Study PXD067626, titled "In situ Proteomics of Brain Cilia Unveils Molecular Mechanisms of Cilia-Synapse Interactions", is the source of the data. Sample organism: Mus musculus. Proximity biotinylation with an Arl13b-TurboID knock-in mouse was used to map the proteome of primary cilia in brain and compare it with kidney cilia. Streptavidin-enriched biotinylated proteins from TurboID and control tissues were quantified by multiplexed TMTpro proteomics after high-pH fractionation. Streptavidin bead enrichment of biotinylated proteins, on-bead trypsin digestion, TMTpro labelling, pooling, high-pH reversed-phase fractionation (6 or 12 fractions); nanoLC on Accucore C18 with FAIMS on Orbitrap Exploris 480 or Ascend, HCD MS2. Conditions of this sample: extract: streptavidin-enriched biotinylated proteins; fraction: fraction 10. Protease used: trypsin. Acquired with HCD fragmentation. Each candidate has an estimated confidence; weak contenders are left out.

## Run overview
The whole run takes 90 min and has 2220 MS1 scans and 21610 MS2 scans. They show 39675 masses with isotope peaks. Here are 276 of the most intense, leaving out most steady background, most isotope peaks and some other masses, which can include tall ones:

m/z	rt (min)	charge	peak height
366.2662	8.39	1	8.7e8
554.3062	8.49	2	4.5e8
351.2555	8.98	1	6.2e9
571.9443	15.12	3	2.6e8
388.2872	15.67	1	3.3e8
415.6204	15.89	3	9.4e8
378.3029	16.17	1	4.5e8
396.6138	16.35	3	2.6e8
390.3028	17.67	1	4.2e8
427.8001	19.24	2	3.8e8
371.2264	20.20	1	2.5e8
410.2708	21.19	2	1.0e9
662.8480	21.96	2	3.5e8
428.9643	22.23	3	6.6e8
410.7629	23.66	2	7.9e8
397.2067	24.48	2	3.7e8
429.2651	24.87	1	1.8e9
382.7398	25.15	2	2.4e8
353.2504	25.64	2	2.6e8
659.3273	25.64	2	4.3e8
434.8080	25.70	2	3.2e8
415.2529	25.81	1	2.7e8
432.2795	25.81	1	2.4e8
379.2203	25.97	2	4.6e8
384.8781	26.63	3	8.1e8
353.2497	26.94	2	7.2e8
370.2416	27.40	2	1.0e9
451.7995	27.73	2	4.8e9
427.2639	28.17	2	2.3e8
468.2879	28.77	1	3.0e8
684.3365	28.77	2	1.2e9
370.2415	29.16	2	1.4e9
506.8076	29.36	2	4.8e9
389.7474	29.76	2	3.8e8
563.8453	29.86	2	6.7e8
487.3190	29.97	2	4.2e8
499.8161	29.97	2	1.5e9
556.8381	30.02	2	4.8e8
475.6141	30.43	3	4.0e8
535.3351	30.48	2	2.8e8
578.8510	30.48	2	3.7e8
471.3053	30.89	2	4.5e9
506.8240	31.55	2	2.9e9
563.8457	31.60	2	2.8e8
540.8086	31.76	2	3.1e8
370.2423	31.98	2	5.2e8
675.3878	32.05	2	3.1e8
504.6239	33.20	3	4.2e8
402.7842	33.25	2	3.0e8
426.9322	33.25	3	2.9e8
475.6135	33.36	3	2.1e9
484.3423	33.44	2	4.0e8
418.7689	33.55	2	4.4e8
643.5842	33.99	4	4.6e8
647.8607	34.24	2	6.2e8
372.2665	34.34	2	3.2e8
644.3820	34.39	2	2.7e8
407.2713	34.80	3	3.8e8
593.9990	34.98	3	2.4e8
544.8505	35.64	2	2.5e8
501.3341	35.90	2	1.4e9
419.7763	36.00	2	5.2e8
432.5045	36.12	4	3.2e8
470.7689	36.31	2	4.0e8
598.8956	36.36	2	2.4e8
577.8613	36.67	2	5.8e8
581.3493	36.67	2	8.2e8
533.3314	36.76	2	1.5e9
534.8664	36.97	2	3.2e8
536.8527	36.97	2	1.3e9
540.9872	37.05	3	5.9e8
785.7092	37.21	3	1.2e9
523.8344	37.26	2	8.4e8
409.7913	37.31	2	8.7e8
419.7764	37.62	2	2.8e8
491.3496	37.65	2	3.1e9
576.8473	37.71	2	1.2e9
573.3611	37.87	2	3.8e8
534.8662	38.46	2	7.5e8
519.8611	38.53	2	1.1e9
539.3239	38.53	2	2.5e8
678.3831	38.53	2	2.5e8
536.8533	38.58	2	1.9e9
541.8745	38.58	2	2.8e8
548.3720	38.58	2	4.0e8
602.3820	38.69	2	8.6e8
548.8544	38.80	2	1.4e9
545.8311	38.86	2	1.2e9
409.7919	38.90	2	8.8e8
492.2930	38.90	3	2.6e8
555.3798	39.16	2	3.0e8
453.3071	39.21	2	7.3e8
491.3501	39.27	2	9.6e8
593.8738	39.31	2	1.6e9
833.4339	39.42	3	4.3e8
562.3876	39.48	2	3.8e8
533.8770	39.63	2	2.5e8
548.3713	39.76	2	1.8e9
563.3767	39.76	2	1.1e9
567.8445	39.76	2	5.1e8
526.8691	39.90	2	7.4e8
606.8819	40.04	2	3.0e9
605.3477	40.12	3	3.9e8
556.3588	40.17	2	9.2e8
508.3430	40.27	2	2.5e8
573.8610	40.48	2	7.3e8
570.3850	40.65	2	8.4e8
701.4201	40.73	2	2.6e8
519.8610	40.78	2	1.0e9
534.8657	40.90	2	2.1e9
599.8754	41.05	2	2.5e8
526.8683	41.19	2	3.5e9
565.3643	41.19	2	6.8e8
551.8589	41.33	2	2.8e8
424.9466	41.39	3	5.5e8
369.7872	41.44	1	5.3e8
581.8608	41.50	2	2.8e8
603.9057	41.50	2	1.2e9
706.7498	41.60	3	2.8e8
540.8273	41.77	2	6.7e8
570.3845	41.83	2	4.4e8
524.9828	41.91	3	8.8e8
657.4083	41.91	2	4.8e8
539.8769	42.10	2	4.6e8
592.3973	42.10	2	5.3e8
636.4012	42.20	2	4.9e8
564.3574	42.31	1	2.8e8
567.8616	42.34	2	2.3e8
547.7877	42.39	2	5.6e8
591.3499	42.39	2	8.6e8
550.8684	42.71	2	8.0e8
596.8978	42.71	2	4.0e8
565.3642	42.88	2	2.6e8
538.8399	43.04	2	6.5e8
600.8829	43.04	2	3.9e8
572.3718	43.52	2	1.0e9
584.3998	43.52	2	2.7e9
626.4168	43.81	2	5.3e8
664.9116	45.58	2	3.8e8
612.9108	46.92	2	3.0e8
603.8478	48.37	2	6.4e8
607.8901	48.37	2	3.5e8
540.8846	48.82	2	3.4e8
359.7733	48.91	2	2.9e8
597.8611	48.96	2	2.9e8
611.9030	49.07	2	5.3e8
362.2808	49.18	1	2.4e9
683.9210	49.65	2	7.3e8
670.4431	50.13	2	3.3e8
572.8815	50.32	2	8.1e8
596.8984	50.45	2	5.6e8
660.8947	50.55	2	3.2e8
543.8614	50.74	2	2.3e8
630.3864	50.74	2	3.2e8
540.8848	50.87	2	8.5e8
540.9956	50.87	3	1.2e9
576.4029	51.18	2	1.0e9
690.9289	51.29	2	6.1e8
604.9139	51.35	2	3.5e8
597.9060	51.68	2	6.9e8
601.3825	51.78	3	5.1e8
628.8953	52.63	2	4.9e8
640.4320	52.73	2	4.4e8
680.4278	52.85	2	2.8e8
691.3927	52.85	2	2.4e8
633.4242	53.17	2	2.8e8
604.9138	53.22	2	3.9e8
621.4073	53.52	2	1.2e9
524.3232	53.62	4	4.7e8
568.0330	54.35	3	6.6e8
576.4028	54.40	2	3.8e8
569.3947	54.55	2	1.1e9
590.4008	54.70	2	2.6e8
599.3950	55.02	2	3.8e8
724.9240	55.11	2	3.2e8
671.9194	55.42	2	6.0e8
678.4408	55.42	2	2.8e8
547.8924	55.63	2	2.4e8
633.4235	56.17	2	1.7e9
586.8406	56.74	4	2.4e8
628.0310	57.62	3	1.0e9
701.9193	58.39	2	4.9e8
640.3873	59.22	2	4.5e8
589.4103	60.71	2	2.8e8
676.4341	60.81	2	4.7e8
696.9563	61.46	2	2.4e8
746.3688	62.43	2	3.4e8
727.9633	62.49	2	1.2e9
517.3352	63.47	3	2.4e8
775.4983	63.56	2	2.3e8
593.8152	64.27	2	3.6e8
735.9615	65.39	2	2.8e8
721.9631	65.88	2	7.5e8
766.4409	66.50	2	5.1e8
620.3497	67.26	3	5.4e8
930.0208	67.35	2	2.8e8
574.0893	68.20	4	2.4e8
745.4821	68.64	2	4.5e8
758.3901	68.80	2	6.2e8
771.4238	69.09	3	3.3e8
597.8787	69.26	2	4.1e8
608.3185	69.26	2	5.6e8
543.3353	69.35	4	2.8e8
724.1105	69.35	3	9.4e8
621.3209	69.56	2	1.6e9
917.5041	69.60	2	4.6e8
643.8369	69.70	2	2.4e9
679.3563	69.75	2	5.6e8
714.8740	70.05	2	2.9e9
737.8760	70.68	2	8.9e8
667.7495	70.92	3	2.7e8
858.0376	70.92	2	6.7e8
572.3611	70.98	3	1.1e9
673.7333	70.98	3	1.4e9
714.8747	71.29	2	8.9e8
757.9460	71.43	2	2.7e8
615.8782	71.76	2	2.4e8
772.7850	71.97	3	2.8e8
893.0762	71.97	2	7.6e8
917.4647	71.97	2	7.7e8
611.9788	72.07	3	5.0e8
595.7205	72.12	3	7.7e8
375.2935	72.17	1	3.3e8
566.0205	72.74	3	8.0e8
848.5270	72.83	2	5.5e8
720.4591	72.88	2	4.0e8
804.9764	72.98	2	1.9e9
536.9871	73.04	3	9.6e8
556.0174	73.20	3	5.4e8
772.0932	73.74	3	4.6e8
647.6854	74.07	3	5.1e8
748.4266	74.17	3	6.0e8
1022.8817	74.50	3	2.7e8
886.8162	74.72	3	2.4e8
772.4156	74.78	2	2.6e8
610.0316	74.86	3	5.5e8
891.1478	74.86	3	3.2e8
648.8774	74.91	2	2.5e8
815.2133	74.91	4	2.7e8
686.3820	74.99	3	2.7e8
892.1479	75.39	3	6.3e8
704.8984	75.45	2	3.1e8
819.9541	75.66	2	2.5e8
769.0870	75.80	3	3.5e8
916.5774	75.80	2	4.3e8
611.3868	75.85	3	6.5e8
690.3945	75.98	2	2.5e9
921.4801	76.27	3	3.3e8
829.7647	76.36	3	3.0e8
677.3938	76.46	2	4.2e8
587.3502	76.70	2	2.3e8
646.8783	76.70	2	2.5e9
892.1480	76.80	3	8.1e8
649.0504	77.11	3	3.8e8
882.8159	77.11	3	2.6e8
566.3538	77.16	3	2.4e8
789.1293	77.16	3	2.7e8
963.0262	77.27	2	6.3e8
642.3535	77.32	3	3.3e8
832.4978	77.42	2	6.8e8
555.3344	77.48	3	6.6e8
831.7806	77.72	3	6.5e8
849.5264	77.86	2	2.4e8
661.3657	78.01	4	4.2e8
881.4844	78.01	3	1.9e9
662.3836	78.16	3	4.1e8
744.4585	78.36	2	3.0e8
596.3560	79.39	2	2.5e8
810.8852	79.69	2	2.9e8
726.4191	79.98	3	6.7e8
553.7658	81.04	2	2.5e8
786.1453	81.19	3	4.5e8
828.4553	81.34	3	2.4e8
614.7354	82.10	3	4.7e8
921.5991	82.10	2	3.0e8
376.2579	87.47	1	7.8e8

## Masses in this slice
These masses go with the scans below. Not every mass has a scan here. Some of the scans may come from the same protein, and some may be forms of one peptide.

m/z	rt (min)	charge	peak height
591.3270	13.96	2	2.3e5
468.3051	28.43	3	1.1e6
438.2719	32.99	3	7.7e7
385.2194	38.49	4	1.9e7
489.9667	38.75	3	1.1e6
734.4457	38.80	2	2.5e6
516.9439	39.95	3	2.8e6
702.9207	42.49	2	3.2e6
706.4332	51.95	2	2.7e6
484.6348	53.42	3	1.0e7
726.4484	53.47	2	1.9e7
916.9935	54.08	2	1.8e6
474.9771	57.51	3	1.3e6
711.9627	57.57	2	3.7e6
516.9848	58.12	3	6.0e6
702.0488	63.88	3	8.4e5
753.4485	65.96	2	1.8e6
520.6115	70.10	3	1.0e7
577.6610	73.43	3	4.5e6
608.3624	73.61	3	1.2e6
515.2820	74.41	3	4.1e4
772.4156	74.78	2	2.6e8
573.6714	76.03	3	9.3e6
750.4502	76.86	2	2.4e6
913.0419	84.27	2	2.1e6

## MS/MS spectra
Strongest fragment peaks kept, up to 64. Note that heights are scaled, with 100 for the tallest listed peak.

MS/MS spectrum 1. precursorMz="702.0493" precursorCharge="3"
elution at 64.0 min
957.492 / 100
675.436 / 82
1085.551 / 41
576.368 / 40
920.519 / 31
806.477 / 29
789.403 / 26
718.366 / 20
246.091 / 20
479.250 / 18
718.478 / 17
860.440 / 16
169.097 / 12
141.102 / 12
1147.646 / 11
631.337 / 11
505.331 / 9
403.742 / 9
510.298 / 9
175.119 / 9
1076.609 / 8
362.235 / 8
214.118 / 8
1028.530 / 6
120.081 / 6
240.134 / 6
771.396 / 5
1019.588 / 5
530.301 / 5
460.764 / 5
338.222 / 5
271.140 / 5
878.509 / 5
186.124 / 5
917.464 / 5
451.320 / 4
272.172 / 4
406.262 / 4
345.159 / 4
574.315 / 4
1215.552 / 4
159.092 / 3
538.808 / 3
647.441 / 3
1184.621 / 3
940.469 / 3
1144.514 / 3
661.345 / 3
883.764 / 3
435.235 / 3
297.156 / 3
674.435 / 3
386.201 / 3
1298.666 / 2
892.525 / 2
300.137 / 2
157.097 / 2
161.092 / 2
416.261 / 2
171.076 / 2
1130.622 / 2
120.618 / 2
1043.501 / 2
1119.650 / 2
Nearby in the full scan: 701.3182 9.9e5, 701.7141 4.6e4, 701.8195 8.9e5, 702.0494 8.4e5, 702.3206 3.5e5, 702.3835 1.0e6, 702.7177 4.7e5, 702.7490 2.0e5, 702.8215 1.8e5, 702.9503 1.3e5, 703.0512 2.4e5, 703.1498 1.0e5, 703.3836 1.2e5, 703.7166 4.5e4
Call: (+304.21)-TVAVMNVGAPAAGMNAAVR (99%)
Fragment matches: 175.119: y1 | 416.261: y4 | 530.301: y5 | 661.345: y6 | 718.366: y7 | 789.403: y8 | 860.440: y9 | 957.492: y10 | 479.250: y10++ | 1028.530: y11 | 1085.551: y12 | 1184.621: y13 | 1298.666: y14 | 406.262: b1 | 505.331: b2 | 576.368: b3 | 675.436: b4 | 806.477: b5 | 920.519: b6 | 1019.588: b7 | 1076.609: b8 | 1147.646: b9 | 940.469: y10-NH3 | 1130.622: b9-NH3 | 647.441: a4 | 892.525: a6 | 1119.650: a9 | 141.102: internal AP-CO | 157.097: internal VG | 169.097: internal AP | 186.124: internal NV-CO | 214.118: internal NV | 240.134: internal APA | 246.091: internal MN | 271.140: internal NVG | 297.156: internal GAPA | 345.159: internal VMN

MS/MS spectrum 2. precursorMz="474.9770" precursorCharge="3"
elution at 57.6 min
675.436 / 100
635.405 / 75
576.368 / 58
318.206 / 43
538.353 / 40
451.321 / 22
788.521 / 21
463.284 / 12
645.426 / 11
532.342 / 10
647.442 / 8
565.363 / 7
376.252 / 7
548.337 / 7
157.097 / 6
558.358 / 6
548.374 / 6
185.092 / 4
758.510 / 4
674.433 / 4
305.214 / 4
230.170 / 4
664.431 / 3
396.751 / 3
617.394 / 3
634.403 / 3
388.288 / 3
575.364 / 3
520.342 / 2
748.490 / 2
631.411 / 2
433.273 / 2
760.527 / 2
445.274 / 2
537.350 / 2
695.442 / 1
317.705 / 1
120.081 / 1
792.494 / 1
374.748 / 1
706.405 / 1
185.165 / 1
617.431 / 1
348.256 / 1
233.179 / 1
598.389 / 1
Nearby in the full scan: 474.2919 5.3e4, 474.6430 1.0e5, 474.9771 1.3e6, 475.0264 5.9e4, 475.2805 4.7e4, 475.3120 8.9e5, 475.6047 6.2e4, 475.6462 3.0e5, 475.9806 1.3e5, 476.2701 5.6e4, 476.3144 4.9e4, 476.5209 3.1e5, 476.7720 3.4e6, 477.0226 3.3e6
Call: (+304.21)-ASLVIPSK(+304.21) (99%)
Fragment matches: 451.321: y1 | 538.353: y2 | 635.405: y3 | 318.206: y3++ | 748.490: y4 | 374.748: y4++ | 376.252: b1 | 463.284: b2 | 576.368: b3 | 675.436: b4 | 788.521: b5 | 520.342: y2-H2O | 617.394: y3-H2O | 445.274: b2-H2O | 558.358: b3-H2O | 348.256: a1 | 548.374: a3 | 647.442: a4 | 760.527: a5 | 157.097: internal PS-CO | 185.092: internal PS | 305.214: tag ion

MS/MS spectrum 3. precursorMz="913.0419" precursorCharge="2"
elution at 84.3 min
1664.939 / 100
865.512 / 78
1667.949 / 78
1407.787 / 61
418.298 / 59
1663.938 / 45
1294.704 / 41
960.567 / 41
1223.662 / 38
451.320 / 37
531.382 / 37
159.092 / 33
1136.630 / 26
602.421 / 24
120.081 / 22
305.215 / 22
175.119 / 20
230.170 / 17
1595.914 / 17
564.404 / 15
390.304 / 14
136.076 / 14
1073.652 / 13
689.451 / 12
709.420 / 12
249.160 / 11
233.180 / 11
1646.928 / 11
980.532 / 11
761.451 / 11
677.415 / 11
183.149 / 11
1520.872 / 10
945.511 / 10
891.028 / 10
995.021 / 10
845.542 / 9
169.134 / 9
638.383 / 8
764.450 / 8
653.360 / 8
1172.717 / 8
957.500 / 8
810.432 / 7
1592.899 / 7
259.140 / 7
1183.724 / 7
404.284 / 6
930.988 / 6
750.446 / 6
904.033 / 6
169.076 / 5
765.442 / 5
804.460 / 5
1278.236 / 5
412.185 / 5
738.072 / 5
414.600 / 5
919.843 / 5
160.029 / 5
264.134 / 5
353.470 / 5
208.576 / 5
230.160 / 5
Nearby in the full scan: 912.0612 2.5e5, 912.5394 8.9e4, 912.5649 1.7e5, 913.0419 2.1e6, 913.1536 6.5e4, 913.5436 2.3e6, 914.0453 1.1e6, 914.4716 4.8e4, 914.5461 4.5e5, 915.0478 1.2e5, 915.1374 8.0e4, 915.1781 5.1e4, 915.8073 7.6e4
Call: (+304.21)-LLASGVDLVTYITR (99%)
Fragment matches: 175.119: y1 | 653.360: y5 | 865.512: y7 | 980.532: y8 | 1136.630: y10 | 1223.662: y11 | 1294.704: y12 | 1407.787: y13 | 418.298: b1 | 531.382: b2 | 602.421: b3 | 689.451: b4 | 845.542: b6 | 960.567: b7 | 1073.652: b8 | 1172.717: b9 | 259.140: y2-NH3 | 390.304: a1 | 904.033: precursor-H2O++ | 136.076: Y immonium | 305.215: tag ion

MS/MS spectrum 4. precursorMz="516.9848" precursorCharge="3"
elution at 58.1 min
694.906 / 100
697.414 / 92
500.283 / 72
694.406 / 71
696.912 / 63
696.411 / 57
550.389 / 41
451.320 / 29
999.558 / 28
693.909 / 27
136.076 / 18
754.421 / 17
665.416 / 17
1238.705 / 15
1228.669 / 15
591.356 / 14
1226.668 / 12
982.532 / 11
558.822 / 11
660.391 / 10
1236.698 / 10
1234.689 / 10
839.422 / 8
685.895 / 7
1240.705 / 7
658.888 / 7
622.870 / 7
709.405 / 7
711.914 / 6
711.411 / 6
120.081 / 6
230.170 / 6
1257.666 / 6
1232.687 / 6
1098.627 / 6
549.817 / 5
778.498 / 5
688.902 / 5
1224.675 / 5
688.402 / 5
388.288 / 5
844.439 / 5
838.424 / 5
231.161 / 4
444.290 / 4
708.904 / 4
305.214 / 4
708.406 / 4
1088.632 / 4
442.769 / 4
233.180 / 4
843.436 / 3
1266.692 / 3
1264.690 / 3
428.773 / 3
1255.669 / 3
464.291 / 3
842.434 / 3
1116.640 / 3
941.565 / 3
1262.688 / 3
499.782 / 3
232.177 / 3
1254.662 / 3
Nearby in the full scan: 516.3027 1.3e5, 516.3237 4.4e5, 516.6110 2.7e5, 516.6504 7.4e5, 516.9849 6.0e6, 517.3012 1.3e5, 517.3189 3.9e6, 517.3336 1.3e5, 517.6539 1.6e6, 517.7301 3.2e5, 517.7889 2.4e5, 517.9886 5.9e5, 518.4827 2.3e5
Call: (+304.21)-RFYLDVK(+304.21) (99%)
Fragment matches: 451.320: y1 | 550.389: y2 | 665.416: y3 | 778.498: y4 | 941.565: y5 | 1088.632: y6 | 231.161: b1++ | 442.769: b4++ | 999.558: b5 | 500.283: b5++ | 1098.627: b6 | 549.817: b6++ | 591.356: b2-NH3 | 754.421: b3-NH3 | 982.532: b5-NH3 | 120.081: F immonium | 136.076: Y immonium | 305.214: tag ion

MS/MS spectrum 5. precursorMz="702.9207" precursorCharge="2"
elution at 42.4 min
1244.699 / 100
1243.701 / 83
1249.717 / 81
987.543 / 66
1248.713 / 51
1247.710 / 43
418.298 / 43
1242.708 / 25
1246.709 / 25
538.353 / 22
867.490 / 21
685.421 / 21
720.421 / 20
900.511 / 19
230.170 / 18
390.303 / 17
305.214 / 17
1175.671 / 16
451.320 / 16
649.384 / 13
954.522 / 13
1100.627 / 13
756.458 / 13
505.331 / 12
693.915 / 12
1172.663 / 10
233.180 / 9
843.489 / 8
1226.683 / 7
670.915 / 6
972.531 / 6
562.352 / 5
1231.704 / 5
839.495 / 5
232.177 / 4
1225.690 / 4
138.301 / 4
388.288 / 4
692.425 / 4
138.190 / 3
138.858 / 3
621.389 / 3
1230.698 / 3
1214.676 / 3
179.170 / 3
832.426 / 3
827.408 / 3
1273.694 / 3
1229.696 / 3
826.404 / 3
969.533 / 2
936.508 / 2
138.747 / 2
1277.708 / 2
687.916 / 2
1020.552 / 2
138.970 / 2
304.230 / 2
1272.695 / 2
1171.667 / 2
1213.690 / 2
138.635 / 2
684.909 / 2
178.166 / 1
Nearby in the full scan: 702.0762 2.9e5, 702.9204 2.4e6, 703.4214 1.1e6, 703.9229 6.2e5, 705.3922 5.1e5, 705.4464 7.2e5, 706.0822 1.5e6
Call: (+304.21)-ISGSAFSK(+304.21) (99%)
Fragment matches: 451.320: y1 | 538.353: y2 | 685.421: y3 | 756.458: y4 | 843.489: y5 | 900.511: y6 | 987.543: y7 | 418.298: b1 | 505.331: b2 | 562.352: b3 | 649.384: b4 | 720.421: b5 | 867.490: b6 | 954.522: b7 | 969.533: y7-H2O | 936.508: b7-H2O | 390.303: a1 | 621.389: a4 | 692.425: a5 | 839.495: a6 | 693.915: precursor-H2O++ | 305.214: tag ion

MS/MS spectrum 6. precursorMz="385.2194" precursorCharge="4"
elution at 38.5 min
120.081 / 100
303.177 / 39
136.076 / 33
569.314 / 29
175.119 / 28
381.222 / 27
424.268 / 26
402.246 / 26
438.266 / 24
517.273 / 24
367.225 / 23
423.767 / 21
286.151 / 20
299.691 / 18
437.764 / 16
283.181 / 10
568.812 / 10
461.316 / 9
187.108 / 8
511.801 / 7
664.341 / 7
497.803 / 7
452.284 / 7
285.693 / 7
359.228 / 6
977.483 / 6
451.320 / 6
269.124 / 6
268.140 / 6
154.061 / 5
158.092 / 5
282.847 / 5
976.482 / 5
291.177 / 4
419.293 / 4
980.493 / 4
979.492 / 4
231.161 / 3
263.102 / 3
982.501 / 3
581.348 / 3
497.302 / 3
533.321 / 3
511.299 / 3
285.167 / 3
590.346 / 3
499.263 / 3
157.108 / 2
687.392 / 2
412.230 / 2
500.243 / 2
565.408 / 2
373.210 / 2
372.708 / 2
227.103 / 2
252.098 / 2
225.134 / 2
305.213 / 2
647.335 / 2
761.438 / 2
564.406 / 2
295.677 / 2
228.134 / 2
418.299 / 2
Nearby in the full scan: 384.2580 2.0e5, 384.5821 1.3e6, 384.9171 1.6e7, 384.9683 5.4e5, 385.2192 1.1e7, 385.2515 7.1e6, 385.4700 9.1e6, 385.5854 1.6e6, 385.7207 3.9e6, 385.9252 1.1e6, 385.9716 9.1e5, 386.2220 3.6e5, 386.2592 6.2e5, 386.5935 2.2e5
Call: (+304.21)-RHYLFDVQR (99%)
Fragment matches: 175.119: y1 | 303.177: y2 | 402.246: y3 | 517.273: y4 | 664.341: y5 | 461.316: b1 | 231.161: b1++ | 299.691: b2++ | 761.438: b3 | 381.222: b3++ | 437.764: b4++ | 511.299: b5++ | 568.812: b6++ | 157.108: y1-H2O | 158.092: y1-NH3 | 285.167: y2-H2O | 286.151: y2-NH3 | 499.263: y4-H2O | 500.243: y4-NH3 | 581.348: b2-NH3 | 291.177: b2-NH3++ | 372.708: b3-NH3++ | 228.134: internal VQ | 263.102: internal FD | 120.081: F immonium | 136.076: Y immonium | 305.213: tag ion

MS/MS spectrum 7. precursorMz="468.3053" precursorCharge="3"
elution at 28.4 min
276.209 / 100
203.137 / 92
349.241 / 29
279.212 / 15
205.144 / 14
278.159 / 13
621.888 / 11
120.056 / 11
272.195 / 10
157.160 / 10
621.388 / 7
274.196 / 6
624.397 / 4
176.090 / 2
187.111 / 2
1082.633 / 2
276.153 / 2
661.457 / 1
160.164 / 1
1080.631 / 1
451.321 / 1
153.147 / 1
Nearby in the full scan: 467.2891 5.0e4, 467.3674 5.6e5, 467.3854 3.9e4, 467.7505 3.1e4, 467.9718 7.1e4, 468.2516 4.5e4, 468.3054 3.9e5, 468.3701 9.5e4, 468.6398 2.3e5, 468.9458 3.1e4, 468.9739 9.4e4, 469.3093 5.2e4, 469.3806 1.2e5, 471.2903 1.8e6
Call: (+304.21)-RPPSPIK(+304.21) (75%); or (+304.21)-RPPSPLK(+304.21) (10%)
Fragment matches (first sequence): 451.321: y1 | 661.457: y3 | 274.196: y2-NH3++

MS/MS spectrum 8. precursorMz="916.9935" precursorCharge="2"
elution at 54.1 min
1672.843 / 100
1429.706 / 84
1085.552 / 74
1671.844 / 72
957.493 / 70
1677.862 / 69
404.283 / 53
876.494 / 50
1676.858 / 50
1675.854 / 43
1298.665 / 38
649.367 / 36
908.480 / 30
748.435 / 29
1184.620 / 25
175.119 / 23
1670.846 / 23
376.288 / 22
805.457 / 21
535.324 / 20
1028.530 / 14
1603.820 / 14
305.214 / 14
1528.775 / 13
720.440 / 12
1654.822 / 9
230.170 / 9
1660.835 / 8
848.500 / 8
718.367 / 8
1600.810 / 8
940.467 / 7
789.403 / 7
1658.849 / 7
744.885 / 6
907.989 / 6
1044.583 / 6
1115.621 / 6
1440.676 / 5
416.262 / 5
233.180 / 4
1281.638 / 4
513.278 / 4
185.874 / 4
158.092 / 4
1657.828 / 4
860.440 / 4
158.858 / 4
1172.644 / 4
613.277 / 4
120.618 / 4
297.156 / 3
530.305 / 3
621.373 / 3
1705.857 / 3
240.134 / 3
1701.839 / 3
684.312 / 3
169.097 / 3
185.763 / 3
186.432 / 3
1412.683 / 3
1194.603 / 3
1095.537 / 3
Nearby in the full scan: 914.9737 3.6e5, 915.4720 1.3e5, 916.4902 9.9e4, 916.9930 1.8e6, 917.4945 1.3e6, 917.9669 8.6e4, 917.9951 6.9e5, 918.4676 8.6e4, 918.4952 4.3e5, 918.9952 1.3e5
Against scan 1, this peptide measures about 271.15 Da lighter. The peaks in common include that scan's y7, y8, y9, y10, y11, y12, y13 and y14. Moved by the same mass: that scan's b4 to 404.283 (b1 here), b5 to 535.324 (b2 here), b6 to 649.367 (b3 here), b7 to 748.435 (b4 here), b8 to 805.457 (b5 here).
Call: (+304.21)-VMNVGAPAAGMNAAVR (99%)
Fragment matches: 175.119: y1 | 416.262: y4 | 530.305: y5 | 718.367: y7 | 789.403: y8 | 860.440: y9 | 957.493: y10 | 1028.530: y11 | 1085.552: y12 | 1184.620: y13 | 1298.665: y14 | 1429.706: y15 | 404.283: b1 | 535.324: b2 | 649.367: b3 | 748.435: b4 | 805.457: b5 | 876.494: b6 | 1044.583: b8 | 1115.621: b9 | 1172.644: b10 | 158.092: y1-NH3 | 513.278: y5-NH3 | 940.467: y10-NH3 | 1281.638: y14-NH3 | 1412.683: y15-NH3 | 376.288: a1 | 621.373: a3 | 720.440: a4 | 848.500: a6 | 907.989: precursor-H2O++ | 908.480: precursor-NH3++ | 169.097: internal AP | 240.134: internal APA | 297.156: internal GAPA | 305.214: tag ion

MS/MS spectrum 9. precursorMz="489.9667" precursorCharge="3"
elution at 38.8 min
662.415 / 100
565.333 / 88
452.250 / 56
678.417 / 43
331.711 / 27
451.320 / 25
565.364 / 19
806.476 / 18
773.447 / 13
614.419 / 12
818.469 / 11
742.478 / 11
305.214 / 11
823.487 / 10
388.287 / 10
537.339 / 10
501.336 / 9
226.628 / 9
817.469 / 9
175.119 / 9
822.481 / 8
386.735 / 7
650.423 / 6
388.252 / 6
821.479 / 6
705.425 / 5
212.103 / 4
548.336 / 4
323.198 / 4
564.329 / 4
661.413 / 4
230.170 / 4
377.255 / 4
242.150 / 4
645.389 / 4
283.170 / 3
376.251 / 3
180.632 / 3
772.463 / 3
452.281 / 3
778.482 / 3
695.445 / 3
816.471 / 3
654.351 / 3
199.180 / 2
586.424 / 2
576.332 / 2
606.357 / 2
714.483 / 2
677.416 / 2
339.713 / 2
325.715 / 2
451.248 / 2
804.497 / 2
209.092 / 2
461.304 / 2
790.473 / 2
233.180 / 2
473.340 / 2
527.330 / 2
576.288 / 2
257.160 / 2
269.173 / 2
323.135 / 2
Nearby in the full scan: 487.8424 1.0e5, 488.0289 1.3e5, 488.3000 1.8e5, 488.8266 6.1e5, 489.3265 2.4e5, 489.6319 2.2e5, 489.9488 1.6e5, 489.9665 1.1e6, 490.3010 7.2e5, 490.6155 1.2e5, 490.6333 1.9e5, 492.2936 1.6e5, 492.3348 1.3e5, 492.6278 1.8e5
Call: (+304.21)-M(+15.99)LLQPNK(+304.21) (99%)
Fragment matches: 451.320: y1 | 565.364: y2 | 662.415: y3 | 331.711: y3++ | 790.473: y4 | 452.281: y5++ | 452.250: b1 | 565.333: b2 | 678.417: b3 | 806.476: b4 | 548.336: y2-NH3 | 645.389: y3-NH3 | 323.198: y3-NH3++ | 772.463: y4-H2O | 773.447: y4-NH3 | 501.336: b2-CH4SO | 614.419: b3-CH4SO | 742.478: b4-CH4SO | 537.339: a2 | 650.423: a3 | 778.482: a4 | 212.103: internal PN | 242.150: internal LQ | 305.214: tag ion

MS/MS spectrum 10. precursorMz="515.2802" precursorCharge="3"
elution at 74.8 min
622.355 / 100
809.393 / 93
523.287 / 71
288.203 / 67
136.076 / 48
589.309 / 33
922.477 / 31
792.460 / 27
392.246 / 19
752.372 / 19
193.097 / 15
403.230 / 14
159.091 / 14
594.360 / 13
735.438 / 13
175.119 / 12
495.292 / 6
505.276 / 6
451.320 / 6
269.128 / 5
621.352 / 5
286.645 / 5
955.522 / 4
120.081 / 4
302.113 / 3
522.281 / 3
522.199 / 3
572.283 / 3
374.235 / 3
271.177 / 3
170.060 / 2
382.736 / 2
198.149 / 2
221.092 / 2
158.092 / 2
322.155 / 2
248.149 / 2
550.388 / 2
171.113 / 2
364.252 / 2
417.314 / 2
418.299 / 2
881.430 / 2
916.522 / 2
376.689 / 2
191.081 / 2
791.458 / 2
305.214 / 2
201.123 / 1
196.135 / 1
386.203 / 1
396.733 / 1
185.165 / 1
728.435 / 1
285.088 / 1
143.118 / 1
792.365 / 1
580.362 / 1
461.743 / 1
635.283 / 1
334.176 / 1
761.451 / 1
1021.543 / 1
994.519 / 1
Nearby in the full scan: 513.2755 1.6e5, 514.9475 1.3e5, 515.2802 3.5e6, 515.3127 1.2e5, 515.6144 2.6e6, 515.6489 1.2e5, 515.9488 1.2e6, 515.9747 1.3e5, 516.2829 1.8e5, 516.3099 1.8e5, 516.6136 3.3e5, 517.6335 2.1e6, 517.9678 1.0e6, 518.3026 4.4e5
Call: (+304.21)-SMVLGYWDIR (99%)
Fragment matches: 175.119: y1 | 288.203: y2 | 403.230: y3 | 589.309: y4 | 752.372: y5 | 376.689: y5++ | 809.393: y6 | 922.477: y7 | 461.743: y7++ | 1021.543: y8 | 392.246: b1 | 523.287: b2 | 622.355: b3 | 735.438: b4 | 792.460: b5 | 955.522: b6 | 158.092: y1-NH3 | 271.177: y2-NH3 | 386.203: y3-NH3 | 572.283: y4-NH3 | 286.645: y4-NH3++ | 792.365: y6-NH3 | 505.276: b2-H2O | 364.252: a1 | 495.292: a2 | 594.360: a3 | 143.118: internal LG-CO | 171.113: internal LG | 193.097: internal GY-CO | 221.092: internal GY | 302.113: internal WD | 334.176: internal LGY | 522.199: internal GYWD | 136.076: Y immonium | 159.091: W immonium | 305.214: tag ion

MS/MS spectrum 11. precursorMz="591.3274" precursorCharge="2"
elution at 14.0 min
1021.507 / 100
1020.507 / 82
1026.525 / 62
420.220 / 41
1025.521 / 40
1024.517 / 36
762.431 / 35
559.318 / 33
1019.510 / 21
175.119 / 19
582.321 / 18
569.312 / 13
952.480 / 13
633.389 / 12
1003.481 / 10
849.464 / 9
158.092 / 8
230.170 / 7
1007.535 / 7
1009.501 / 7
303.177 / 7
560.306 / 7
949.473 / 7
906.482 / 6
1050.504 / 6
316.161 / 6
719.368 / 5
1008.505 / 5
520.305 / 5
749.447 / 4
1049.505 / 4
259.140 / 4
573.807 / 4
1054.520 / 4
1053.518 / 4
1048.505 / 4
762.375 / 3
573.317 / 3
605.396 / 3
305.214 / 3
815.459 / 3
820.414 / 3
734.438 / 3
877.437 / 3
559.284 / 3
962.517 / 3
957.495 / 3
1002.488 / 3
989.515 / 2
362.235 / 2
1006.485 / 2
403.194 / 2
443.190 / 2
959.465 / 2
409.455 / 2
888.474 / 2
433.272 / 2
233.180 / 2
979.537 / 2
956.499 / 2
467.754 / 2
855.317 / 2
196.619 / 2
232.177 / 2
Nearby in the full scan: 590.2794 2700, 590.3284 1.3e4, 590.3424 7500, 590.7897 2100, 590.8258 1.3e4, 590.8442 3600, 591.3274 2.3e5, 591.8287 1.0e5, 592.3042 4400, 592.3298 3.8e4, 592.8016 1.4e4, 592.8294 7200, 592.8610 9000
Call: (+304.21)-GTGLESGTR (98%)
Fragment matches: 175.119: y1 | 420.220: y4 | 719.368: y7 | 820.414: y8 | 362.235: b1 | 520.305: b3 | 633.389: b4 | 762.431: b5 | 849.464: b6 | 906.482: b7 | 1007.535: b8 | 158.092: y1-NH3 | 259.140: y2-NH3 | 316.161: y3-NH3 | 403.194: y4-NH3 | 888.474: b7-H2O | 989.515: b8-H2O | 605.396: a4 | 734.438: a5 | 979.537: a8 | 582.321: precursor-H2O++ | 305.214: tag ion

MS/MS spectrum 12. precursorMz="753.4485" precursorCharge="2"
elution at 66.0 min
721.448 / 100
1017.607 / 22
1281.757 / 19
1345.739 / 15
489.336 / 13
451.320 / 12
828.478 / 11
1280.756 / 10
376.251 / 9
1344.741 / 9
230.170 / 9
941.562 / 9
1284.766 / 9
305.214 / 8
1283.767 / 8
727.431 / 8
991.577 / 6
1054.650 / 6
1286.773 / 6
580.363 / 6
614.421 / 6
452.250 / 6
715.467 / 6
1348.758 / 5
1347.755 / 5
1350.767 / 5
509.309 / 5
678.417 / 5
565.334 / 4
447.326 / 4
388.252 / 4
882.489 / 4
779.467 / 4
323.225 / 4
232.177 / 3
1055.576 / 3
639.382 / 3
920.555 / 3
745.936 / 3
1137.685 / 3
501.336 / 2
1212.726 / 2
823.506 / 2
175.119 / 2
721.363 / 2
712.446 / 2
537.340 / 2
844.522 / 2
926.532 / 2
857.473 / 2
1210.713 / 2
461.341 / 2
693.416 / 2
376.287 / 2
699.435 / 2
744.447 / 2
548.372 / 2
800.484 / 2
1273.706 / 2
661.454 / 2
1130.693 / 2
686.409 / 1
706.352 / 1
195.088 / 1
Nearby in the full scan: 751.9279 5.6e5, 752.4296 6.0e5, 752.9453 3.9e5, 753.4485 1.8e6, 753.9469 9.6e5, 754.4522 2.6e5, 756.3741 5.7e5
Call: (+304.21)-M(+15.99)ILTFEK(+304.21) (99%)
Fragment matches: 451.320: y1 | 580.363: y2 | 727.431: y3 | 828.478: y4 | 941.562: y5 | 1054.650: y6 | 452.250: b1 | 565.334: b2 | 678.417: b3 | 779.467: b4 | 926.532: b5 | 1055.576: b6 | 501.336: b2-CH4SO | 614.421: b3-CH4SO | 715.467: b4-CH4SO | 991.577: b6-CH4SO | 537.340: a2 | 721.448: precursor-CH4SO++ | 744.447: precursor-H2O++ | 305.214: tag ion

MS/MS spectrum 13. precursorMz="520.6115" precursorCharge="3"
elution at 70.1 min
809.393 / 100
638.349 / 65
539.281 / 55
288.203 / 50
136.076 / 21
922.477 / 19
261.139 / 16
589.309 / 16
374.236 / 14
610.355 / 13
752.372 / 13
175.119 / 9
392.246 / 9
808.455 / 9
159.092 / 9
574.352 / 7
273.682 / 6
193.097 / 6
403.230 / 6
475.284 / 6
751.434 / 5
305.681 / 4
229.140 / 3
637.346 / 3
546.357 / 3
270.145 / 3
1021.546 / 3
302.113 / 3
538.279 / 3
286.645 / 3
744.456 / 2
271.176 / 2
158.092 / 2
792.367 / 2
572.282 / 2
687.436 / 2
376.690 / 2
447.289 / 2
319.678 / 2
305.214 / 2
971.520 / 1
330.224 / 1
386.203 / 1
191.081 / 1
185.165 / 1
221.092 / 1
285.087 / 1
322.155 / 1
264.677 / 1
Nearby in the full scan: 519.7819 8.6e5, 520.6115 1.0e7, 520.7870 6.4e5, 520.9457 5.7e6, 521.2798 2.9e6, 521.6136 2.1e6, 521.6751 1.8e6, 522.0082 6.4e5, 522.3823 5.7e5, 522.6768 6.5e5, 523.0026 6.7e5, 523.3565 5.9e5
Compared with scan 10, the neutral mass is about 15.99 Da heavier. Recurring here: that scan's y2, y3, y4, y5, y5++, y6, y7 and y8. Shifted by that mass: scan 10's b2 to 539.281, b3 to 638.349, b4 to 751.434, b5 to 808.455, b6 to 971.520.
Call: (+304.21)-SM(+15.99)VLGYWDIR (99%)
Fragment matches: 175.119: y1 | 288.203: y2 | 403.230: y3 | 589.309: y4 | 752.372: y5 | 376.690: y5++ | 809.393: y6 | 922.477: y7 | 1021.546: y8 | 392.246: b1 | 539.281: b2 | 638.349: b3 | 751.434: b4 | 808.455: b5 | 971.520: b6 | 158.092: y1-NH3 | 271.176: y2-NH3 | 386.203: y3-NH3 | 572.282: y4-NH3 | 286.645: y4-NH3++ | 792.367: y6-NH3 | 475.284: b2-CH4SO | 574.352: b3-CH4SO | 687.436: b4-CH4SO | 744.456: b5-CH4SO | 610.355: a3 | 193.097: internal GY-CO | 221.092: internal GY | 302.113: internal WD | 136.076: Y immonium | 159.092: W immonium | 305.214: tag ion

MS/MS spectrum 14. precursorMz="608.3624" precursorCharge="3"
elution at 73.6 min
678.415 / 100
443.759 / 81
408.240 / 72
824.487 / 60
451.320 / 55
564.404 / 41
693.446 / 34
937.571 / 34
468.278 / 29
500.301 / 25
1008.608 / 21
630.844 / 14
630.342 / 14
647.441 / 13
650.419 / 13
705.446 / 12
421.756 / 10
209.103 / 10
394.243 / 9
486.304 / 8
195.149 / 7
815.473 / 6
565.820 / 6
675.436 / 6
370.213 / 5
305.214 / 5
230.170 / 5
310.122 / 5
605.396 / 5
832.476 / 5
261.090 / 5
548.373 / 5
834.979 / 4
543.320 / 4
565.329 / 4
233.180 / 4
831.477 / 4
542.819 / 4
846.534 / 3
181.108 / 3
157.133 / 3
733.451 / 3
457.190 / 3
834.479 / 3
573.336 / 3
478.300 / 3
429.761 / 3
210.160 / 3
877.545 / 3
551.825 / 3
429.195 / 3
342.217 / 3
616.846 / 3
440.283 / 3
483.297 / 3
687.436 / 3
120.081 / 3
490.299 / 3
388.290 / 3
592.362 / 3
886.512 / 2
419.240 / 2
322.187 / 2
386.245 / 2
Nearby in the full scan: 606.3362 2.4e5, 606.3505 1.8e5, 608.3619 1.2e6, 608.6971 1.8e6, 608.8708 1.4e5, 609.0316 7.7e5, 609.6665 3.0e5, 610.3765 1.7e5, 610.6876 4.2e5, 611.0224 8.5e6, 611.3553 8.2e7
Call: (+304.21)-YPLHAIMEIK(+304.21) (99%)
Fragment matches: 451.320: y1 | 564.404: y2 | 693.446: y3 | 824.487: y4 | 937.571: y5 | 1008.608: y6 | 573.336: y7++ | 468.278: b1 | 565.329: b2 | 678.415: b3 | 815.473: b4 | 408.240: b4++ | 886.512: b5 | 443.759: b5++ | 500.301: b6++ | 565.820: b7++ | 630.342: b8++ | 675.436: y3-H2O | 440.283: a1 | 650.419: a3 | 181.108: internal HA-CO | 209.103: internal HA | 261.090: internal ME | 322.187: internal LHA | 419.240: internal PLHA | 305.214: tag ion | 630.844: b8++ M+1

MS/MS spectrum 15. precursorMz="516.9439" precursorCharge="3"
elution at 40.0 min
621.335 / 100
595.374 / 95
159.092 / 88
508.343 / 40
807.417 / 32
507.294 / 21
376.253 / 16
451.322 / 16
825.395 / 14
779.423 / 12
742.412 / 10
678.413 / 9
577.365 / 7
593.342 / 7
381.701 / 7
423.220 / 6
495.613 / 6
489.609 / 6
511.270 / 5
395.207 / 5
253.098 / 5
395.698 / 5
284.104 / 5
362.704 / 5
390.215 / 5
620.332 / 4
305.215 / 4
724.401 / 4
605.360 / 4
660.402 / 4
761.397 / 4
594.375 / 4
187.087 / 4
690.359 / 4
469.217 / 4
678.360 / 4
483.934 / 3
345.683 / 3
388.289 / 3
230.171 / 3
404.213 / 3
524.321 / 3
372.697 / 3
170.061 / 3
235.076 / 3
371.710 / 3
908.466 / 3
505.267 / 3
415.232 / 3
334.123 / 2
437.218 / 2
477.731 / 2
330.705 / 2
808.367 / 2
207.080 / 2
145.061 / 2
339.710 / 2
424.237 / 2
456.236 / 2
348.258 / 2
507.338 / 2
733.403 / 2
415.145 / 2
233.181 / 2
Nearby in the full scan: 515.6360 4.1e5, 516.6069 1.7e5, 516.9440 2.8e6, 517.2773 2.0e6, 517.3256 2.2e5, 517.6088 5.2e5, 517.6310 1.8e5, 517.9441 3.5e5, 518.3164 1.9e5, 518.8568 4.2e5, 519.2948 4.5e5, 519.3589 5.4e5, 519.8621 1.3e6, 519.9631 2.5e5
Call: (+304.21)-AMNWM(+15.99)SGK(+304.21) (99%)
Fragment matches: 451.322: y1 | 508.343: y2 | 595.374: y3 | 742.412: y4 | 371.710: y4++ | 376.253: b1 | 507.294: b2 | 621.335: b3 | 807.417: b4 | 577.365: y3-H2O | 678.413: y4-CH4SO | 724.401: y4-H2O | 339.710: y4-CH4SO++ | 362.704: y4-H2O++ | 456.236: y5-NH3++ | 348.258: a1 | 593.342: a3 | 779.423: a4 | 495.613: precursor-CH4SO+++ | 511.270: precursor-NH3+++ | 145.061: internal SG | 207.080: internal M(+15.99)S-CO | 235.076: internal M(+15.99)S | 334.123: internal WM(+15.99) | 159.092: W immonium | 305.215: tag ion

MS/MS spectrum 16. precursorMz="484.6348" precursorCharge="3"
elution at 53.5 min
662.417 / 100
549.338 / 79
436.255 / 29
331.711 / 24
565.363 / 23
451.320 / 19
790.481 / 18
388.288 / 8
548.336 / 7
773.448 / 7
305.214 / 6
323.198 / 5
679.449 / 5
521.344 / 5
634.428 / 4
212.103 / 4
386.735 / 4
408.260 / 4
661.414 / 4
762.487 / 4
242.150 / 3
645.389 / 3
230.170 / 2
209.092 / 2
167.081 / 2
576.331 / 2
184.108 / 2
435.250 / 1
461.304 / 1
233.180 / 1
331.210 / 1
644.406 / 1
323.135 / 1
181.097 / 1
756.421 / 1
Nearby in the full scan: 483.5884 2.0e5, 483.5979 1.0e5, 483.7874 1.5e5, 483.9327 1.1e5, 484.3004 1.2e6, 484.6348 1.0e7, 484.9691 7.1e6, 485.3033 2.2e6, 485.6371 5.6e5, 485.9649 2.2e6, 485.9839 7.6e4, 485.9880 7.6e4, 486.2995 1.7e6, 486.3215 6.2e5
Against scan 9, this peptide measures about 16.00 Da lighter. The peaks in common include scan 9's y1, y2 and y3++. Moved by the same mass: that scan's b1 to 436.255, b2 to 549.338, b3 to 662.417, b4 to 790.481.
Call: (+304.21)-MLLQPNK(+304.21) (99%)
Fragment matches: 451.320: y1 | 565.363: y2 | 331.711: y3++ | 436.255: b1 | 549.338: b2 | 662.417: b3 | 790.481: b4 | 548.336: y2-NH3 | 645.389: y3-NH3 | 323.198: y3-NH3++ | 644.406: b3-H2O | 773.448: b4-NH3 | 408.260: a1 | 521.344: a2 | 634.428: a3 | 762.487: a4 | 184.108: internal PN-CO | 212.103: internal PN | 242.150: internal LQ | 305.214: tag ion

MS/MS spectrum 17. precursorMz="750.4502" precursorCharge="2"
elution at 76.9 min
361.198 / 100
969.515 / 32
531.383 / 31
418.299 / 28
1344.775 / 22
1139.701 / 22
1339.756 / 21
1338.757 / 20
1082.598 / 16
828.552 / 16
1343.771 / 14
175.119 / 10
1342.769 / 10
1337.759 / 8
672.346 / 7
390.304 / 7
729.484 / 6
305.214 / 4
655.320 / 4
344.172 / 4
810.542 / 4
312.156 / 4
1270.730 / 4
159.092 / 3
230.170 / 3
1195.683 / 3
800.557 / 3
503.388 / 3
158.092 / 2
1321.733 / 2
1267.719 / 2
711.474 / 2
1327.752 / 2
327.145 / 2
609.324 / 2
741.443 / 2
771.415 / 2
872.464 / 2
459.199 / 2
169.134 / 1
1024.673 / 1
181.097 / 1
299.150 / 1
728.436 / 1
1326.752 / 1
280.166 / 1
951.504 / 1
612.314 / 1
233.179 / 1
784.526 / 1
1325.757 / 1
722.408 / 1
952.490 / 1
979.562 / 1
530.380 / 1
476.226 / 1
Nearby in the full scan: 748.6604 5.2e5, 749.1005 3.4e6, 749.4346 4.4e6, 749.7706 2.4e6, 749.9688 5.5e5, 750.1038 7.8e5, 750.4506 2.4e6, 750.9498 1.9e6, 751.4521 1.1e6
Call: (+304.21)-LLPTVPVDWR (99%)
Fragment matches: 175.119: y1 | 361.198: y2 | 476.226: y3 | 672.346: y5 | 771.415: y6 | 872.464: y7 | 969.515: y8 | 1082.598: y9 | 418.299: b1 | 531.383: b2 | 729.484: b4 | 828.552: b5 | 1024.673: b7 | 1139.701: b8 | 158.092: y1-NH3 | 344.172: y2-NH3 | 459.199: y3-NH3 | 655.320: y5-NH3 | 951.504: y8-H2O | 952.490: y8-NH3 | 711.474: b4-H2O | 810.542: b5-H2O | 390.304: a1 | 503.388: a2 | 800.557: a5 | 741.443: precursor-H2O++ | 312.156: internal PVD | 609.324: internal PTVPVD | 159.092: W immonium | 305.214: tag ion

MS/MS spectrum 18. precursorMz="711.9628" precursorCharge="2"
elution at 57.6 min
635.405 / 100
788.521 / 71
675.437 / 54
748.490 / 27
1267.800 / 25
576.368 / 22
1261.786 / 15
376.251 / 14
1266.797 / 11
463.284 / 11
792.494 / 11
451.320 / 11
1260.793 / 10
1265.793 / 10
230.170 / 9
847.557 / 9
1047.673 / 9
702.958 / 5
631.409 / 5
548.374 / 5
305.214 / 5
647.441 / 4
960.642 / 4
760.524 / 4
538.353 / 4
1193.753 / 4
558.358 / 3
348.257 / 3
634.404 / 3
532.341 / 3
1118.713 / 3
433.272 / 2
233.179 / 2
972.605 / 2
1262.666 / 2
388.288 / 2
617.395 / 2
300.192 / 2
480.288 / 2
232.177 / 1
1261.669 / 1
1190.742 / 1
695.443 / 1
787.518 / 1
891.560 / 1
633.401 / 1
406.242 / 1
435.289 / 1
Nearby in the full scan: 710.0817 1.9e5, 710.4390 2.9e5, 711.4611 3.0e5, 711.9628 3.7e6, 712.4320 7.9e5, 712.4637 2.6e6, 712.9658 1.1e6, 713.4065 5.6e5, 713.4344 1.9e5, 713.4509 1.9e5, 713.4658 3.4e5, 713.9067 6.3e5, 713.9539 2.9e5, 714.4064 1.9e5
The same neutral mass as scan 2, at another charge and at about the same time. Recurring here: scan 2's b2, b3, b4, b5, y1, y2, y3 and y4.
Call: (+304.21)-ASLVIPSK(+304.21) (99%)
Fragment matches: 451.320: y1 | 538.353: y2 | 635.405: y3 | 748.490: y4 | 847.557: y5 | 960.642: y6 | 1047.673: y7 | 376.251: b1 | 463.284: b2 | 576.368: b3 | 675.437: b4 | 788.521: b5 | 972.605: b7 | 617.395: y3-H2O | 558.358: b3-H2O | 348.257: a1 | 435.289: a2 | 548.374: a3 | 647.441: a4 | 760.524: a5 | 702.958: precursor-H2O++ | 300.192: internal SLV | 305.214: tag ion

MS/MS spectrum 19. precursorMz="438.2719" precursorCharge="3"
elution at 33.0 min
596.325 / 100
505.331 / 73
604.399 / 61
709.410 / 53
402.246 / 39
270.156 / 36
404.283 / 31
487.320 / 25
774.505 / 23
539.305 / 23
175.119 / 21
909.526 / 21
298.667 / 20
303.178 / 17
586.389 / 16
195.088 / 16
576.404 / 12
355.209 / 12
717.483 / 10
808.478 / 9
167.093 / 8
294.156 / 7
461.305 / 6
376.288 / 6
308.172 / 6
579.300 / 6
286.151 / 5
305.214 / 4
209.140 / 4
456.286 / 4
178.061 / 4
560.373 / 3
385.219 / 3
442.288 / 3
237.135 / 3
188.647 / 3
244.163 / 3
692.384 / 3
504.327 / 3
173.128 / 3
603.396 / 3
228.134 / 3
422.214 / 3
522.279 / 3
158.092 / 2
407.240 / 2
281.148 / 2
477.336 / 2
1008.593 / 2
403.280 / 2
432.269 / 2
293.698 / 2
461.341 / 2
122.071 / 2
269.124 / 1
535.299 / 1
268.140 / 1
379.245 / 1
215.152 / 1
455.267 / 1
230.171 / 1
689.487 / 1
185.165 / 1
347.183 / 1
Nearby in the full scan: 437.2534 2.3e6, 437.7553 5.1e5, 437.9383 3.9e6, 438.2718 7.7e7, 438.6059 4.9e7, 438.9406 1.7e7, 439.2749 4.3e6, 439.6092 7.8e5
Call: (+304.21)-VTVLGHVQR (99%)
Fragment matches: 175.119: y1 | 303.178: y2 | 402.246: y3 | 539.305: y4 | 270.156: y4++ | 596.325: y5 | 298.667: y5++ | 709.410: y6 | 355.209: y6++ | 808.478: y7 | 909.526: y8 | 455.267: y8++ | 404.283: b1 | 505.331: b2 | 604.399: b3 | 717.483: b4 | 774.505: b5 | 456.286: b6++ | 158.092: y1-NH3 | 286.151: y2-NH3 | 385.219: y3-NH3 | 522.279: y4-NH3 | 579.300: y5-NH3 | 692.384: y6-NH3 | 487.320: b2-H2O | 586.389: b3-H2O | 376.288: a1 | 477.336: a2 | 576.404: a3 | 689.487: a4 | 432.269: precursor-H2O+++ | 167.093: internal GH-CO | 195.088: internal GH | 209.140: internal HV-CO | 228.134: internal VQ | 237.135: internal HV | 294.156: internal GHV | 308.172: internal LGH | 407.240: internal VLGH | 422.214: internal GHVQ | 305.214: tag ion

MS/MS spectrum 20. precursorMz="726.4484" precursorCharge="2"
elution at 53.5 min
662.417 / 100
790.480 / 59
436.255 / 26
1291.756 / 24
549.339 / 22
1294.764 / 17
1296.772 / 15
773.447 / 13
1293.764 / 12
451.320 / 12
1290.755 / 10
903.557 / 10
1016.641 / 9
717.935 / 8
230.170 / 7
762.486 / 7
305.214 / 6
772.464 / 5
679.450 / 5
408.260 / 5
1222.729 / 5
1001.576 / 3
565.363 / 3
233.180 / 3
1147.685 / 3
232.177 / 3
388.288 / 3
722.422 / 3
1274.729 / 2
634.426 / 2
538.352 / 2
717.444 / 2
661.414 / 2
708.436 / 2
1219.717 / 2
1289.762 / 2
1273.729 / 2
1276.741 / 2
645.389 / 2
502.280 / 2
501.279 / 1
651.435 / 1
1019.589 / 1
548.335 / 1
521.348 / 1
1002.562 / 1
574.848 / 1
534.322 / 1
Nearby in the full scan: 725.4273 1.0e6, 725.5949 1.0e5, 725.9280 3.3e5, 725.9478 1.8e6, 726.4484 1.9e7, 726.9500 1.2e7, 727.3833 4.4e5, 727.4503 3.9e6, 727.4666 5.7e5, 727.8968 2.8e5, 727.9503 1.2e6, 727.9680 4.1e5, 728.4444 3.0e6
The same neutral mass as scan 16, at another charge and at about the same time. Recurring here: scan 16's b1, b2, b3, b4, y1 and y2.
Call: (+304.21)-MLLQPNK(+304.21) (99%)
Fragment matches: 451.320: y1 | 565.363: y2 | 903.557: y5 | 1016.641: y6 | 436.255: b1 | 549.339: b2 | 662.417: b3 | 790.480: b4 | 1001.576: b6 | 548.335: y2-NH3 | 645.389: y3-NH3 | 772.464: b4-H2O | 773.447: b4-NH3 | 408.260: a1 | 521.348: a2 | 634.426: a3 | 762.486: a4 | 717.444: precursor-H2O++ | 717.935: precursor-NH3++ | 305.214: tag ion

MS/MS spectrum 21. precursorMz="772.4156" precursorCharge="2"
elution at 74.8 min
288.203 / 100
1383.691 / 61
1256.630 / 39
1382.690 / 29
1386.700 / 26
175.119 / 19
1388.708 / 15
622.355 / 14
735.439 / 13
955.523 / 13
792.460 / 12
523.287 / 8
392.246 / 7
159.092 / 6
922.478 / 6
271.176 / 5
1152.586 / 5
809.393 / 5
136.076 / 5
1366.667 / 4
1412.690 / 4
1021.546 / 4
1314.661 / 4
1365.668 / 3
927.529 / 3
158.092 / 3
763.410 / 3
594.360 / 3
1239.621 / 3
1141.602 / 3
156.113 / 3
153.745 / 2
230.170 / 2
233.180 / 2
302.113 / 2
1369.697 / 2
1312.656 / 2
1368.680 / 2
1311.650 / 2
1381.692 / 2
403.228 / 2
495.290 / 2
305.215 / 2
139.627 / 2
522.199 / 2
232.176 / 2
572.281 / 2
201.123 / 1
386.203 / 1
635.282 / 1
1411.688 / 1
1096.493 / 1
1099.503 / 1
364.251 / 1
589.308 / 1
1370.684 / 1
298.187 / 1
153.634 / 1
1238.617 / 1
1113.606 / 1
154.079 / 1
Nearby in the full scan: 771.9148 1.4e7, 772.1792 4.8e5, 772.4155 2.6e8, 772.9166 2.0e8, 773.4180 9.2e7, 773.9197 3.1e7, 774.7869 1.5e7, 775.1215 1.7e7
The same neutral mass as scan 10, at another charge and at about the same time. Recurring here: that scan's b6, y1, y2, y3, y4, y6, y7 and y8.
Call: (+304.21)-SMVLGYWDIR (99%)
Fragment matches: 175.119: y1 | 288.203: y2 | 403.228: y3 | 589.308: y4 | 809.393: y6 | 922.478: y7 | 1021.546: y8 | 1152.586: y9 | 392.246: b1 | 523.287: b2 | 622.355: b3 | 735.439: b4 | 792.460: b5 | 955.523: b6 | 1141.602: b7 | 1256.630: b8 | 158.092: y1-NH3 | 271.176: y2-NH3 | 386.203: y3-NH3 | 572.281: y4-NH3 | 1238.617: b8-H2O | 364.251: a1 | 495.290: a2 | 594.360: a3 | 927.529: a6 | 1113.606: a7 | 763.410: precursor-H2O++ | 302.113: internal WD | 522.199: internal GYWD | 136.076: Y immonium | 159.092: W immonium | 305.215: tag ion

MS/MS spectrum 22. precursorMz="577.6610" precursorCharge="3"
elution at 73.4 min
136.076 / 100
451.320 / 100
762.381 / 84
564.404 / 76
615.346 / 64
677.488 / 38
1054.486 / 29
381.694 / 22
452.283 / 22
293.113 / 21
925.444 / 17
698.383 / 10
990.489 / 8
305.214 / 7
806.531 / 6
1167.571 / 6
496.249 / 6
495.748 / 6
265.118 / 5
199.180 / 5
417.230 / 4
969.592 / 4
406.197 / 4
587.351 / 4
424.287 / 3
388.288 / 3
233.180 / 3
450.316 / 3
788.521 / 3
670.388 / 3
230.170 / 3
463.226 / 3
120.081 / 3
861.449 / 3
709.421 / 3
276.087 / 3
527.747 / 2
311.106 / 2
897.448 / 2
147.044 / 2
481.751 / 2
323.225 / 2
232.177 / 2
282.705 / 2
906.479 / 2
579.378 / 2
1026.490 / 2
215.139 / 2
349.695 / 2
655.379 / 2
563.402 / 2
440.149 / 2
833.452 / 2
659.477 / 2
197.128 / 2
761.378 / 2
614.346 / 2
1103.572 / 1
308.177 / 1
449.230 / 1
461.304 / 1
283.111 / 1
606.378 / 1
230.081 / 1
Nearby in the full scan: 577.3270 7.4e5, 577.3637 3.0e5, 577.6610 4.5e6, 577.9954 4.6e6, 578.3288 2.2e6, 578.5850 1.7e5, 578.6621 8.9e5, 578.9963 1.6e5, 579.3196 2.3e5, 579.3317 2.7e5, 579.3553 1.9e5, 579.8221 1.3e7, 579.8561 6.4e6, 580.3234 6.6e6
Call: (+304.21)-FYM(+15.99)YELLK(+304.21) (85%); or (+304.21)-FYM(+15.99)YEILK(+304.21) (15%)
Fragment matches (first sequence): 451.320: y1 | 564.404: y2 | 282.705: y2++ | 677.488: y3 | 806.531: y4 | 969.592: y5 | 452.283: b1 | 615.346: b2 | 762.381: b3 | 925.444: b4 | 1054.486: b5 | 1167.571: b6 | 659.477: y3-H2O | 788.521: y4-H2O | 698.383: b3-CH4SO | 861.449: b4-CH4SO | 990.489: b5-CH4SO | 1103.572: b6-CH4SO | 424.287: a1 | 587.351: a2 | 897.448: a4 | 1026.490: a5 | 265.118: internal YE-CO | 283.111: internal YM(+15.99)-CO | 293.113: internal YE | 311.106: internal YM(+15.99) | 406.197: internal YEL | 440.149: internal M(+15.99)YE | 120.081: F immonium | 136.076: Y immonium | 305.214: tag ion

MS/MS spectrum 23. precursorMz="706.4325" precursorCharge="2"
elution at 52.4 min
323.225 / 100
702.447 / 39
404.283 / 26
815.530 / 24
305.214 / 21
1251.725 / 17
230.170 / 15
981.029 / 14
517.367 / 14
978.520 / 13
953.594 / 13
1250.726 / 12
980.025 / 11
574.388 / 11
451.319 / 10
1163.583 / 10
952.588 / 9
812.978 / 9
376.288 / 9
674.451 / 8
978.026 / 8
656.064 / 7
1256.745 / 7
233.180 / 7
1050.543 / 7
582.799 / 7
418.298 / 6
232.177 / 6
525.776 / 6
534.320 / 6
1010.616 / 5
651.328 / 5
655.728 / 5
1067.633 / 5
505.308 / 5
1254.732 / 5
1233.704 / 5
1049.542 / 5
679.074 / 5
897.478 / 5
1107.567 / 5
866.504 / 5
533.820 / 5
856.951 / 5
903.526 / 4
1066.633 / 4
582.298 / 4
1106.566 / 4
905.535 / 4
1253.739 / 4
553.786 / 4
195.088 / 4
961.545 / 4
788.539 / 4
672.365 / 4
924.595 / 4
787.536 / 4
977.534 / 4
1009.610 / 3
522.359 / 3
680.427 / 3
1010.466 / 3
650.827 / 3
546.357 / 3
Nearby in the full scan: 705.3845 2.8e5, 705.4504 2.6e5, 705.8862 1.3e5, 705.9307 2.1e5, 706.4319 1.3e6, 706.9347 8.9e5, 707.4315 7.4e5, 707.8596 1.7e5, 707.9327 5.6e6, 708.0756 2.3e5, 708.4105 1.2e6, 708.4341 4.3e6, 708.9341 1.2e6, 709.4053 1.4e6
Call: (+304.21)-LQWSAAK(+304.21) (90%)
Fragment matches: 451.319: y1 | 522.359: y2 | 680.427: y4 | 866.504: y5 | 418.298: b1 | 546.357: b2 | 961.545: b6 | 977.534: y6-NH3 | 305.214: tag ion

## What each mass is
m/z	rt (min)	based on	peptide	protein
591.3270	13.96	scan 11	(+304.21)-GTGLESGTR	Pde10a
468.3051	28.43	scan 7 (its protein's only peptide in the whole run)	(+304.21)-RPPSPIK(+304.21) (I or L uncertain)	Uba6 (or a close relative) (rests on one peptide)
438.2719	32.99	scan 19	(+304.21)-VTVLGHVQR	Pfkm (or a close relative)
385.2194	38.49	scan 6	(+304.21)-RHYLFDVQR	Atp5pb
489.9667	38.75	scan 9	(+304.21)-M(+15.99)LLQPNK(+304.21)	Atp6v1c1
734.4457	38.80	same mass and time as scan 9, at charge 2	(+304.21)-M(+15.99)LLQPNK(+304.21)	Atp6v1c1
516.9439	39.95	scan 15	(+304.21)-AMNWM(+15.99)SGK(+304.21)	Pfkm
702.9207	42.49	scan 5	(+304.21)-ISGSAFSK(+304.21)	Pde10a
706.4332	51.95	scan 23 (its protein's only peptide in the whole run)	(+304.21)-LQWSAAK(+304.21)	Unc80 (rests on one peptide)
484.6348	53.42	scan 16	(+304.21)-MLLQPNK(+304.21)	Atp6v1c1
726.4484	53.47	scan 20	(+304.21)-MLLQPNK(+304.21)	Atp6v1c1
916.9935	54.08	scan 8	(+304.21)-VMNVGAPAAGMNAAVR	Pfkm
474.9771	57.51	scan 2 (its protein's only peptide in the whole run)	(+304.21)-ASLVIPSK(+304.21)	Itih5 (rests on one peptide)
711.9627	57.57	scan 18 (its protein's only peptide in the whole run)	(+304.21)-ASLVIPSK(+304.21)	Itih5 (rests on one peptide)
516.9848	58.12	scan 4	(+304.21)-RFYLDVK(+304.21)	Purb (or a close relative)
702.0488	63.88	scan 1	(+304.21)-TVAVMNVGAPAAGMNAAVR	Pfkm
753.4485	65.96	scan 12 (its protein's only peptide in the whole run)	(+304.21)-M(+15.99)ILTFEK(+304.21)	Ctnnbl1 (rests on one peptide)
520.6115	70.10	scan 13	(+304.21)-SM(+15.99)VLGYWDIR	Gstm5
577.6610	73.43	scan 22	(+304.21)-FYM(+15.99)YELLK(+304.21)	Csnk2a2 (or a close relative)
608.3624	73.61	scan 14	(+304.21)-YPLHAIMEIK(+304.21)	Wfs1
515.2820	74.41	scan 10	(+304.21)-SMVLGYWDIR	Gstm5
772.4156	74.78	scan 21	(+304.21)-SMVLGYWDIR	Gstm5
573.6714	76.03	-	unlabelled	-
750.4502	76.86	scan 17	(+304.21)-LLPTVPVDWR	Wfs1
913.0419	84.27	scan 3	(+304.21)-LLASGVDLVTYITR	Atp6v1c1

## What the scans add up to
- Scans 1, 8, 15 and 19: 4 peptides of ATP-dependent 6-phosphofructokinase, muscle type (Pfkm, P47857). These scans cover residues 293-301, 402-420 and 683-690 of its 780 residues. 1 of the peptides could also come from a close relative.
- Scans 3, 9, 16 and 20: 2 peptides of V-type proton ATPase subunit C 1 (Atp6v1c1, Q9Z1G3). These scans cover residues 91-104 and 319-325 of its 382 residues.
- Scans 5 and 11: 2 peptides of cAMP and cAMP-inhibited cGMP 3',5'-cyclic phosphodiesterase 10A (Pde10a, Q8CA95). These scans cover residues 180-188 and 392-399 of its 790 residues.
- Scans 14 and 17: 2 peptides of Wolframin (Wfs1, P56695). These scans cover residues 293-302 and 472-481 of its 890 residues.